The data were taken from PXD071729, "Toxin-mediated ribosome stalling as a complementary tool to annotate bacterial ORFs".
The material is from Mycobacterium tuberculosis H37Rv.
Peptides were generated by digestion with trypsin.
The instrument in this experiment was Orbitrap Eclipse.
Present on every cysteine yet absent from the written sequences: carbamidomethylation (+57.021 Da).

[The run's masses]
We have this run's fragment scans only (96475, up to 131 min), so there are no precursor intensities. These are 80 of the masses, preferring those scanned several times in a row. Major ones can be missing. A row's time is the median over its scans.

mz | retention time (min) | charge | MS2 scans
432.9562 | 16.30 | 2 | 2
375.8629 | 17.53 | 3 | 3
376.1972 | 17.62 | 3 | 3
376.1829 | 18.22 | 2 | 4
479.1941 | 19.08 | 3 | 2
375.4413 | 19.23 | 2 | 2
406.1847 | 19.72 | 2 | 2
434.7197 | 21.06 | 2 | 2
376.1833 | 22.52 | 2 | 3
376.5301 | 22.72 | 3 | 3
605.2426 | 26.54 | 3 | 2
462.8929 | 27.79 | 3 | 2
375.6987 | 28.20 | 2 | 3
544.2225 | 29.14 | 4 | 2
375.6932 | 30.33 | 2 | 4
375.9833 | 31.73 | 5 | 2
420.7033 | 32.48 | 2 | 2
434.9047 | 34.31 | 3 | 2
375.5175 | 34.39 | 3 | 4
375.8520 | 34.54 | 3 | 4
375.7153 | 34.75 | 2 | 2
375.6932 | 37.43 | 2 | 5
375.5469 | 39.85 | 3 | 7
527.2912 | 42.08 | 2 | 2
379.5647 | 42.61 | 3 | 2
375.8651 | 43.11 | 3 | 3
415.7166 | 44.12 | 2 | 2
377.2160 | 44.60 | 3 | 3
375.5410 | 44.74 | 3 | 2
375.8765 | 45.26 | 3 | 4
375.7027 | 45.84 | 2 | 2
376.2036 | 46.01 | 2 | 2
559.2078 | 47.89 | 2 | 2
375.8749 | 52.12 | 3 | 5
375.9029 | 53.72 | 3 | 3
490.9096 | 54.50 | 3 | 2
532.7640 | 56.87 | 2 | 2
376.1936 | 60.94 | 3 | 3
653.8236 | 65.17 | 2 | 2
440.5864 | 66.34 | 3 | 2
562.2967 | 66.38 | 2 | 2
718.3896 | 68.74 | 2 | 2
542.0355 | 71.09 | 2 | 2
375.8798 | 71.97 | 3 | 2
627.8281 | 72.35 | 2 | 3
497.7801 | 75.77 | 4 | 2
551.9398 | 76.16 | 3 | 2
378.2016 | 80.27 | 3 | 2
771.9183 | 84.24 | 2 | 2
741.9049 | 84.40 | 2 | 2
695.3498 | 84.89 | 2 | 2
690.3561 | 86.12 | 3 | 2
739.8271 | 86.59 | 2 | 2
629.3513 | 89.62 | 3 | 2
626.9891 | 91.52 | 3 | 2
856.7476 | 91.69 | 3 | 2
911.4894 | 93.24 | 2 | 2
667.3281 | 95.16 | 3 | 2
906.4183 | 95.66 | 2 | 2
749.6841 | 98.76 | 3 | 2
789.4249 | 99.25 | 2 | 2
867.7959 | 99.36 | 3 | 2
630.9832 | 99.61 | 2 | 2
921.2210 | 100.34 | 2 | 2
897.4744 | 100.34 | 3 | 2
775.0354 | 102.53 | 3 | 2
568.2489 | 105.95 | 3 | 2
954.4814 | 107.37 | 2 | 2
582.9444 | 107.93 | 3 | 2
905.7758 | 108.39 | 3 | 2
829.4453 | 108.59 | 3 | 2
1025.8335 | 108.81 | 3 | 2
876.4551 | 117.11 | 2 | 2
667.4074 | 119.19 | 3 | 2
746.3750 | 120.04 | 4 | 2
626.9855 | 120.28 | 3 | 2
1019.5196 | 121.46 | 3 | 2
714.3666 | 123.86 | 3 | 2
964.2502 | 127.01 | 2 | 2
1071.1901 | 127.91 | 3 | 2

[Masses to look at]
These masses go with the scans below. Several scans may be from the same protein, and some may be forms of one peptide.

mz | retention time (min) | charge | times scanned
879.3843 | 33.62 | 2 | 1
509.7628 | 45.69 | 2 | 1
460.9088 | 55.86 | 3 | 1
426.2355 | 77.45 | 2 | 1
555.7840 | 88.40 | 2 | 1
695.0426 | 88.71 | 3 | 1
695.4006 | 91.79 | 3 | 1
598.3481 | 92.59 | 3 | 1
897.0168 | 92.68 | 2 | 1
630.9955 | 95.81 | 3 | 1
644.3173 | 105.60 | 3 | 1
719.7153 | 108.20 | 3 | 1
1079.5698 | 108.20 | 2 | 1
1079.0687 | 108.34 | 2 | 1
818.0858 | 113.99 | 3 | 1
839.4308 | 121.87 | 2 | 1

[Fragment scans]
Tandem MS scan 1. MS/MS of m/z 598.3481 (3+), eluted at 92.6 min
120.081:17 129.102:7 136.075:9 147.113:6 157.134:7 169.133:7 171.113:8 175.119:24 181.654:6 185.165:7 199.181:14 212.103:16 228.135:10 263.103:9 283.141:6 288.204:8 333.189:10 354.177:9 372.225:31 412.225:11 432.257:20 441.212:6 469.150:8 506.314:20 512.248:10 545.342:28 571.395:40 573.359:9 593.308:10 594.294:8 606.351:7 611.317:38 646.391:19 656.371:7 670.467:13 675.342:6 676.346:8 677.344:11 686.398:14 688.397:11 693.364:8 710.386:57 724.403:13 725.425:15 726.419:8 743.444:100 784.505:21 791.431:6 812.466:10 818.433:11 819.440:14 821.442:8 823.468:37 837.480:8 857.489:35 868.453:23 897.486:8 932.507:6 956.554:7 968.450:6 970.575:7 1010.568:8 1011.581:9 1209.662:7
What each peak is: y1 175.119 | y3 333.189 | y4 432.257 | y5 545.342 | y6 646.391 | y7 743.444 | y7^2 372.225 | y8 857.489 | y9 970.575 | b7 611.317 | b8 710.386 | b9 823.468 | y7-NH3 726.419 | b7-H2O 593.308 | b7-NH3 594.294 | b8-NH3 693.364 | a2 169.133 | internal-AV 171.113 | internal-NP 212.103 | internal-LN 228.135 | internal-PAN 283.141 | internal-PANA 354.177 | internal-PANAS 441.212 | internal-PANASA 512.248
Putative IDs:
1. VPANASAVILNPTLVASR	secure
Protein: Mce-family protein Mce1D (mce1D, O07416)

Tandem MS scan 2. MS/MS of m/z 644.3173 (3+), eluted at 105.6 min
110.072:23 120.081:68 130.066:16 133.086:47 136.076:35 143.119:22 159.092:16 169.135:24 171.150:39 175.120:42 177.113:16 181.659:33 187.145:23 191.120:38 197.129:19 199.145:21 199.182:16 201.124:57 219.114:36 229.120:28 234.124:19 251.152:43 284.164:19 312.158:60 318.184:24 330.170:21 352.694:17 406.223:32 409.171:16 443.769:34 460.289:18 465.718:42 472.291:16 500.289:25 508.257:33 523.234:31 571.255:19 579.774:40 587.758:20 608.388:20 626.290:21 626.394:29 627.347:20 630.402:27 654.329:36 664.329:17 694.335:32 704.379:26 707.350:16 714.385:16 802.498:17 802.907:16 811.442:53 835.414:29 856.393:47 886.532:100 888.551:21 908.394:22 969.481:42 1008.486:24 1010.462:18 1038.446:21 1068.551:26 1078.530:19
What each peak is: none made
Putative IDs: not identified

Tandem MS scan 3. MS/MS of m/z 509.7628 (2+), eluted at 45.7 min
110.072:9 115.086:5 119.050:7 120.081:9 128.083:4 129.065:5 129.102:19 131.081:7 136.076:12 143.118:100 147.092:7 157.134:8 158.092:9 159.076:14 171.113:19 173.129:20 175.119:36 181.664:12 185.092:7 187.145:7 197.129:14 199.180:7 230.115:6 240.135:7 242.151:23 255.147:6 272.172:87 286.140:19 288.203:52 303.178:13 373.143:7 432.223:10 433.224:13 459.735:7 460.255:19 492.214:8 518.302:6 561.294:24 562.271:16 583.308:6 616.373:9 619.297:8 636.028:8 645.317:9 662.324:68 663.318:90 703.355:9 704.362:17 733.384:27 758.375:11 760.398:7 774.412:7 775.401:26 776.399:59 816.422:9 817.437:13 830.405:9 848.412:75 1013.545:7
What each peak is: y1 175.119 | y2 288.203 | y4 460.255 | y7 733.384 | y8 848.412 | b2 171.113 | b3 286.140 | y1-NH3 158.092 | y6-NH3 645.317 | y8-H2O 830.405 | a2 143.118
Putative IDs:
1. GIDATTGDLR	secure
Protein: Probable trans-aconitate 2-methyltransferase (tam, P9WGA3)

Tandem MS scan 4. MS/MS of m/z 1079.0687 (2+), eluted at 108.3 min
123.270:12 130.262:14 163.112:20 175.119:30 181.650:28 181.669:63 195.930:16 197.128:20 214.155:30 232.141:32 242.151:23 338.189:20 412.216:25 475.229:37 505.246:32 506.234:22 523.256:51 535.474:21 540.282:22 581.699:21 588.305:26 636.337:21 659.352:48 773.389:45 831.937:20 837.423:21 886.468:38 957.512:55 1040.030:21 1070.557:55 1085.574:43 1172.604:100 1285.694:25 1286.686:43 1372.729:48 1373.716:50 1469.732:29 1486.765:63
What each peak is: y1 175.119 | y2 232.141 | y4 475.229 | y5 588.305 | y6 659.352 | y7 773.389 | y8 886.468 | y9 957.512 | y10 1085.574 | y11 1172.604 | y12 1285.694 | y13 1372.729 | y14 1486.765 | b2 242.151 | y14-NH3 1469.732 | b3-H2O 338.189 | b5-H2O 540.282 | a2 214.155 | precursor-NH3^2 1070.557
Putative IDs:
1. QINTTLNSLSQALNALNEGR	secure
Protein: Mce-family protein Mce1D (mce1D, O07416)

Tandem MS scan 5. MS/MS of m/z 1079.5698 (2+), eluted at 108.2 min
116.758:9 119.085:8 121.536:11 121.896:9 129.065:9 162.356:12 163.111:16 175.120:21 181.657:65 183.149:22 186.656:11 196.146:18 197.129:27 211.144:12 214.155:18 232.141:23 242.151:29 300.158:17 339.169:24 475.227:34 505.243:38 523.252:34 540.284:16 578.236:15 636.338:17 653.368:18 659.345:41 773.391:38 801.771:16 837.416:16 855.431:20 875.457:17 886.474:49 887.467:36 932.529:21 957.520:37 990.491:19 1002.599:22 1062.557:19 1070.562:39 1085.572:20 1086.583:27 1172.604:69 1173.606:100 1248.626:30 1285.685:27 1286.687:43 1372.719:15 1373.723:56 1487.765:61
What each peak is: y1 175.120 | y2 232.141 | y4 475.227 | y6 659.345 | y7 773.391 | y8 886.474 | y9 957.520 | y10 1085.572 | y11 1172.604 | y12 1285.685 | y13 1372.719 | b2 242.151 | b3-NH3 339.169 | b5-H2O 540.284 | b6-H2O 653.368 | b8-NH3 855.431 | a2 214.155 | precursor-NH3^2 1070.562 | y10+i 1086.583 | y11+i 1173.606 | y12+i 1286.687 | y13+i 1373.723
Putative IDs:
1. QINTTLNSLSQALNALNEGR selected as M+1	secure
Protein: Mce-family protein Mce1D (mce1D, O07416)

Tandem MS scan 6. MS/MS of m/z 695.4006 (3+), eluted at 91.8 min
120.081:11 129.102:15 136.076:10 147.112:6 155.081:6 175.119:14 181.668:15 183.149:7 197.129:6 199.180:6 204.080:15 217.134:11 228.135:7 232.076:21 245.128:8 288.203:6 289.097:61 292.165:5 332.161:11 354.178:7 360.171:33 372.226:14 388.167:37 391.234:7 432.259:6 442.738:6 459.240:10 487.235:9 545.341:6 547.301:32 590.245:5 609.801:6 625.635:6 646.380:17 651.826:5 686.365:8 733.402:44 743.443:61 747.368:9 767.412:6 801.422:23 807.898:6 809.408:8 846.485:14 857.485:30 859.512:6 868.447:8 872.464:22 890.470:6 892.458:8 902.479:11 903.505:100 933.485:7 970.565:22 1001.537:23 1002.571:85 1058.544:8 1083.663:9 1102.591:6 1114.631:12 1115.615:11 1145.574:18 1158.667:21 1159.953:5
Against scan 1, the neutral mass is about 291.16 Da heavier. Shared peaks include that scan's y1, y4, y5, y6, y7, y7^2, y8 and y9. Shifted by that mass: scan 1's b7 to 902.479 (b9 here), b8 to 1001.537 (b10 here), b9 to 1114.631 (b11 here).
What each peak is: y1 175.119 | y4 432.259 | y5 545.341 | y6 646.380 | y7 743.443 | y7^2 372.226 | y8 857.485 | y9 970.565 | y10 1083.663 | b2 292.165 | b3 391.234 | b9 902.479 | b10 1001.537 | b11 1114.631 | y2-NH3 245.128 | b9-H2O^2 442.738 | b18-NH3^2 903.505 | internal-PANA 354.178 | Imm-Y 136.076
Putative IDs:
1. YKVPANASAVILNPTLVASR	secure
Protein: Mce-family protein Mce1D (mce1D, O07416)
Likely also present: CAGVVGISVPFAGR/2 at m/z 695.37, with b2 232.076 | b3 289.097 | b4 388.167 | b5 487.235 | y5 547.301 | y7 733.402 | y8 846.485 | y10 1002.571 | y12 1158.667

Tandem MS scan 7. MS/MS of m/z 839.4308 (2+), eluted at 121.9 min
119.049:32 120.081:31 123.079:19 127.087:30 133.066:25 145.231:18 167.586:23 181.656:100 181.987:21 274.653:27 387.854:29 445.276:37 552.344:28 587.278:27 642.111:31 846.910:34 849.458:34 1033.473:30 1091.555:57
What each peak is: y5 445.276 | y9 849.458 | y11 1091.555 | b6 587.278 | a2 127.087 | Imm-F 120.081
Putative IDs:
1. GPFGEVIEAFADGLAGK	uncertain
Protein: Mce-family protein Mce1D (mce1D, O07416), if the peptide is right

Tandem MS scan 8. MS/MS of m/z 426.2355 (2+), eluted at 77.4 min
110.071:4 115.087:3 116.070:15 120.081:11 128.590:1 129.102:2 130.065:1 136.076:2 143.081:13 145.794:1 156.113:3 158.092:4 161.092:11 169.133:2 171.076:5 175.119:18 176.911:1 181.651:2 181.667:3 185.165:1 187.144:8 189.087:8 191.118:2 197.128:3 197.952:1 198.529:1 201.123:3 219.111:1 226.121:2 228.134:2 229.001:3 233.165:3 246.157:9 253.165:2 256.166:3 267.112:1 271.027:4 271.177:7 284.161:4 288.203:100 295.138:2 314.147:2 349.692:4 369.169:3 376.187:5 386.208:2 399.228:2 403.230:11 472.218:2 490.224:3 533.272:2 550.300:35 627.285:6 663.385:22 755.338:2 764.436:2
What each peak is: y1 175.119 | y2 288.203 | y3 403.230 | y4 550.300 | y5 663.385 | y6 764.436 | b2 189.087 | y1-NH3 158.092 | y2-NH3 271.177 | y3-NH3 386.208 | y4-NH3 533.272 | b2-H2O 171.076 | b3-H2O 284.161 | a2 161.092 | internal-IFD 376.187 | Imm-F 120.081
Putative IDs:
1. STIFDIR	secure
Protein: Mce-family protein Mce1D (mce1D, O07416)

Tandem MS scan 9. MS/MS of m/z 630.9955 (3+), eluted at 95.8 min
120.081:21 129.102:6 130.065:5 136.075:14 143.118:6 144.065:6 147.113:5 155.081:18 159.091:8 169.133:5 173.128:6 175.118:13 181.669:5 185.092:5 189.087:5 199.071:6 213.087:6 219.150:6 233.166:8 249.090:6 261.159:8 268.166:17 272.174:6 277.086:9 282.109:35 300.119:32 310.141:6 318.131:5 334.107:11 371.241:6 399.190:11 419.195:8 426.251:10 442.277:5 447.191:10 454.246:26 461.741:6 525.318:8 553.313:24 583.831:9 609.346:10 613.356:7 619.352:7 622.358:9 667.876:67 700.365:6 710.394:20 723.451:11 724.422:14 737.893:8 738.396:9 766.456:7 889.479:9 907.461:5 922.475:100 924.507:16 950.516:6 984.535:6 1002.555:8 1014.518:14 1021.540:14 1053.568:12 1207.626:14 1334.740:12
What each peak is: y1 175.118 | y5 609.346 | y6 710.394 | y8 922.475 | y8^2 461.741 | y9 1021.540 | y10 1207.626 | y13^2 737.893 | b3 318.131 | b2-H2O 199.071 | b3-H2O 300.119 | b4-H2O 399.190 | a2 189.087 | internal-PGI 268.166 | internal-PGIW 454.246 | internal-PGIWV 553.313 | Imm-W 159.091 | y13^2+i 738.396
Putative IDs:
1. DTTVPGIWVPDTPLSHR	secure
Protein: Mce-family protein Mce1D (mce1D, O07416)

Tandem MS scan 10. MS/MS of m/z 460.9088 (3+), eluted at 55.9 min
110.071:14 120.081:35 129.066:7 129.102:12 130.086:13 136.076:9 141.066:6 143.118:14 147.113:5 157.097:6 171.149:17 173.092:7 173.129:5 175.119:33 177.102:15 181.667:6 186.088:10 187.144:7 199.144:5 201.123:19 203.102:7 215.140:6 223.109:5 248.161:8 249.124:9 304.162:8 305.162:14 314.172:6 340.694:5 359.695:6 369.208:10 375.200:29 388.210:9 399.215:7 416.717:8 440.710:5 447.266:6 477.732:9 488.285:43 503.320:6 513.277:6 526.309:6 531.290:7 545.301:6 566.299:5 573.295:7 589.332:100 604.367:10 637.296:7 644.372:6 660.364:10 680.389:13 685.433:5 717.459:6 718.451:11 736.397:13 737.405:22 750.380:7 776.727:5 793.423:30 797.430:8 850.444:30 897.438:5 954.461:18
What each peak is: y1 175.119 | y4 526.309 | y6 680.389 | y6^2 340.694 | y7 737.405 | y7^2 369.208 | y8 897.438 | y9 954.461 | y9^2 477.732 | b2 199.144 | b3 314.172 | y5-NH3 566.299 | y8-NH3^2 440.710 | a2 171.149 | Imm-H 110.071
Putative IDs:
1. VVDLGCGPGHLTR	secure
Protein: Probable trans-aconitate 2-methyltransferase (tam, P9WGA3)
Likely also present: AGGFTLAER/2 at m/z 461.24, with b2 129.066 | b3 186.088 | y2 304.162 | y3 375.200 | y4 488.285 | y5 589.332 | y6 736.397 | y7 793.423 | y8 850.444

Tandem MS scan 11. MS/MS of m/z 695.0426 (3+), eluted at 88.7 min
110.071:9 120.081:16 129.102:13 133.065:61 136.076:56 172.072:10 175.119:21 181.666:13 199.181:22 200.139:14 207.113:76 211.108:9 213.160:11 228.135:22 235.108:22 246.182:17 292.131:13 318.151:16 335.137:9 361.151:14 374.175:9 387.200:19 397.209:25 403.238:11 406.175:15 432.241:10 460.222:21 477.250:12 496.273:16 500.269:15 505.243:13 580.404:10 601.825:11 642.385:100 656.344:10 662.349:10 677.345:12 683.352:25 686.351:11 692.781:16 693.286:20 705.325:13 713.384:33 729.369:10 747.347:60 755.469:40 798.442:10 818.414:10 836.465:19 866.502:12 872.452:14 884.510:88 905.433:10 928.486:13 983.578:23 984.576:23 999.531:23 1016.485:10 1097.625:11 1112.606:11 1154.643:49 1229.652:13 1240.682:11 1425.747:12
What each peak is: y7 729.369 | y12 1229.652 | y14 1425.747 | y14^2 713.384 | y16^2 798.442 | y18^2 928.486 | b2 228.135 | y1-H2O 129.102 | y13-NH3^2 656.344 | b2-NH3 211.108 | b8-H2O 836.465 | a2 200.139
Putative IDs:
1. VQIM(ox)GLPVGSIDKIEPAGDK	probable
Protein: Mce-family protein Mce1D (mce1D, O07416)
Likely also present: AYGNVELPLADVK/2 at m/z 694.88, with b2 235.108 | y2 246.182 | b3 292.131 | b4 406.175 | b5 505.243 | y6 642.385 | y7 755.469 | y8 884.510 | y9 983.578 | y10 1097.625 | y11 1154.643

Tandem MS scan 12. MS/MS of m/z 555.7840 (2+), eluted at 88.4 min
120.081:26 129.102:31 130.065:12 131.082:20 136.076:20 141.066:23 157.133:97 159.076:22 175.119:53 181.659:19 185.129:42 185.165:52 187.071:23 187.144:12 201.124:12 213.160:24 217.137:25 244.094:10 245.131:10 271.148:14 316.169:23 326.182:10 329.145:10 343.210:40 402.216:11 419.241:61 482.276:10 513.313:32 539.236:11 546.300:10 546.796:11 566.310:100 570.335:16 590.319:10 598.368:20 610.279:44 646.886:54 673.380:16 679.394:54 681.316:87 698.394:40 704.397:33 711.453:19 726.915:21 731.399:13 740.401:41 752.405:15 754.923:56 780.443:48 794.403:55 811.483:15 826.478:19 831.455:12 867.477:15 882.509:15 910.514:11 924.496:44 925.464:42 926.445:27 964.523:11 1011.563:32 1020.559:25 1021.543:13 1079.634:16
What each peak is: y1 175.119 | y3 419.241 | y4 566.310 | y5 679.394 | y6 780.443 | y7 867.477 | y8 924.496 | b2 187.071 | b3 244.094 | y3-NH3 402.216 | a2 159.076 | Imm-F 120.081
Putative IDs:
1. ADGSTIFPFR	secure
Protein: Probable trans-aconitate 2-methyltransferase (tam, P9WGA3)

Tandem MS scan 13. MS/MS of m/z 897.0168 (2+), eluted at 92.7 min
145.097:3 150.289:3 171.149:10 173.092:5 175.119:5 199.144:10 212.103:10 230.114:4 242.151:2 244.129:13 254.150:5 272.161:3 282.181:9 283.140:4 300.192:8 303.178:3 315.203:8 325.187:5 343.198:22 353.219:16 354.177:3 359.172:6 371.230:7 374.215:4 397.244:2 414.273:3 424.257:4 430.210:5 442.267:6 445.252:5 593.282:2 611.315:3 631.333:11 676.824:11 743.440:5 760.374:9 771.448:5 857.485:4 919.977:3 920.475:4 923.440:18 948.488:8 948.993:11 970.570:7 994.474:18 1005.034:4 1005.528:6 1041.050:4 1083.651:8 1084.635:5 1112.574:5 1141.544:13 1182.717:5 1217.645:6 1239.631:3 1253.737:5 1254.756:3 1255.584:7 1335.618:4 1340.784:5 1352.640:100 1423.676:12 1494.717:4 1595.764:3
Same neutral mass as scan 1, at another charge and at about the same time. Shared peaks include scan 1's b7, y1, y7, y8 and y9.
What each peak is: y1 175.119 | y7 743.440 | y8 857.485 | y9 970.570 | y10 1083.651 | y11 1182.717 | y13 1340.784 | b7 611.315
Putative IDs:
1. VPANASAVILNPTLVASR	probable
Protein: Mce-family protein Mce1D (mce1D, O07416)
Likely also present: VVTAAPNFAYEWAAQR/2 at m/z 897.45, with b2 199.144 | b3 300.192 | y2 303.178 | b4 371.230 | y3 374.215 | b5 442.267 | y4 445.252 | y5 631.333 | y6 760.374 | y7 923.440 | y8 994.474 | y9 1141.544 | y10 1255.584 | y11 1352.640 | y12 1423.676 | y13 1494.717 | y14 1595.764

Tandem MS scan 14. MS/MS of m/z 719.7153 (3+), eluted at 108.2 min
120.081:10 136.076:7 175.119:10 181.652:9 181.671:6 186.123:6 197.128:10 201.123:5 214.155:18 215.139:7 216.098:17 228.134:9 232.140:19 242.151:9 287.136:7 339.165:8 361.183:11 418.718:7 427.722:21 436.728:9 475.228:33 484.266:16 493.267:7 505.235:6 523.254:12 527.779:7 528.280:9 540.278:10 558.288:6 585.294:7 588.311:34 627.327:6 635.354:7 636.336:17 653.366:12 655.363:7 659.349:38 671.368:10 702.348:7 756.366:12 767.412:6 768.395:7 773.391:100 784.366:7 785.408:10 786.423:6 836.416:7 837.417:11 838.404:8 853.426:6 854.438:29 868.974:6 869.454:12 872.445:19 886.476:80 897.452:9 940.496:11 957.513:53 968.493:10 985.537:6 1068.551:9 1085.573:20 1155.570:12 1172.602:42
The same neutral mass as scan 4, in a different charge state and at about the same time. Shared peaks include scan 4's y4, y5, y6, y7, y8, y9, y10 and y11.
What each peak is: y1 175.119 | y2 232.140 | y3 361.183 | y4 475.228 | y5 588.311 | y6 659.349 | y7 773.391 | y8 886.476 | y9 957.513 | y10 1085.573 | y11 1172.602 | b2 242.151 | b5 558.288 | b6 671.368 | b7 785.408 | b8 872.445 | b9 985.537 | y7-NH3 756.366 | y8-NH3 869.454 | y9-NH3 940.496 | y10-NH3 1068.551 | y11-NH3 1155.570 | b3-NH3 339.165 | b5-H2O 540.278 | b6-H2O 653.366 | b7-H2O 767.412 | b7-NH3 768.395 | b8-H2O 854.438 | a2 214.155 | internal-TL-H2O 197.128 | internal-SL 201.123 | internal-TL 215.139 | internal-NT 216.098 | internal-IN 228.134 | internal-SQA 287.136
Putative IDs:
1. QINTTLNSLSQALNALNEGR	secure
Protein: Mce-family protein Mce1D (mce1D, O07416)

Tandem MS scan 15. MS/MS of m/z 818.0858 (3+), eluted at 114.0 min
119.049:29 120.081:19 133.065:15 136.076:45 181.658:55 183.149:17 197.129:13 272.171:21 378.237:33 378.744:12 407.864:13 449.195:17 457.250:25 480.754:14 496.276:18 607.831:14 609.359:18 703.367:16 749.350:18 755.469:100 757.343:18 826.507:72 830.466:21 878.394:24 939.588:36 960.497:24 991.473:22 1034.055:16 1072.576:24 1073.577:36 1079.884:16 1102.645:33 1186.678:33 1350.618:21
What each peak is: y7 755.469 | y7^2 378.237 | y8 826.507 | y9 939.588 | y10 1102.645 | b7 749.350 | b8 878.394 | b9 991.473 | b12 1350.618 | internal-PV 197.129 | internal-PVLDA 496.276 | internal-PVLDAI 609.359 | Imm-Y 136.076
Putative IDs:
1. LGYQESAELCAQYLAPVLDAIK	favoured
2. LGYQESAELCAQYLAPVLDALK	outside chance
The sequence fits with Ile and with Leu.
Protein: Mce-family protein Mce1D (mce1D, O07416)

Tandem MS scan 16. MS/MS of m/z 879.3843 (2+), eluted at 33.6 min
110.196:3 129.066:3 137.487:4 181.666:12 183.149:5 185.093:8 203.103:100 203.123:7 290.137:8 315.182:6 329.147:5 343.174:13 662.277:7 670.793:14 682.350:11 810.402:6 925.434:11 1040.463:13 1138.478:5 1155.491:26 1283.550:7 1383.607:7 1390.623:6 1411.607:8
What each peak is: y2 203.103 | y3 290.137 | b3 343.174 | b6 682.350 | b7 810.402 | b8 925.434 | b9 1040.463 | b10 1155.491 | b11 1283.550 | b12^2 670.793 | b13 1411.607 | y2-H2O 185.093 | y4-H2O 329.147 | b10-NH3 1138.478 | b12-NH3^2 662.277 | a3 315.182 | a13 1383.607 | internal-GA 129.066
Putative IDs:
1. DARPIEQDDDQGAGSPS	secure
Protein: Probable PhiRv1 phage protein (Rv1579c, O06611)

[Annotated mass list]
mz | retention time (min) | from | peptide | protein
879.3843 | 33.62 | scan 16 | DARPIEQDDDQGAGSPS | Probable PhiRv1 phage protein (O06611)
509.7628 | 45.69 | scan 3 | GIDATTGDLR | tam
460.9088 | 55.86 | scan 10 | VVDLGCGPGHLTR | tam
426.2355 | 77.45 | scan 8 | STIFDIR | mce1D
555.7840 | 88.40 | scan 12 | ADGSTIFPFR | tam
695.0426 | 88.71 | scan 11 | VQIM(ox)GLPVGSIDKIEPAGDK | mce1D
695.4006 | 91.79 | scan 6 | YKVPANASAVILNPTLVASR | mce1D
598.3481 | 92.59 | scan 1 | VPANASAVILNPTLVASR | mce1D
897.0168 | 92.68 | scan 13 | VPANASAVILNPTLVASR | mce1D
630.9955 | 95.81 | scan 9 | DTTVPGIWVPDTPLSHR | mce1D
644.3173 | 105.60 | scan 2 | unassigned | -
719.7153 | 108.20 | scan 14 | QINTTLNSLSQALNALNEGR | mce1D
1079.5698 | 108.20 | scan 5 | QINTTLNSLSQALNALNEGR selected as M+1 | mce1D
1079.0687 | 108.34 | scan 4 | QINTTLNSLSQALNALNEGR | mce1D
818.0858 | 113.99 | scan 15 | LGYQESAELCAQYLAPVLDAIK (I or L uncertain) | mce1D
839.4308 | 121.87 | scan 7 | GPFGEVIEAFADGLAGK (uncertain) | mce1D, if the peptide is right

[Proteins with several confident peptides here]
- Scans 1, 4, 5, 6, 8, 9, 11, 13, 14 and 15: 7 peptides of Mce-family protein Mce1D (mce1D, O07416). These scans cover residues 2-8, 65-84, 95-114, 187-206, 350-371 and 407-423 of its 530 residues. Scan 7 may belong here too.
- Scans 3, 10 and 12: 3 peptides of Probable trans-aconitate 2-methyltransferase (tam, P9WGA3). These scans cover residues 33-45, 73-82 and 236-245 of its 261 residues.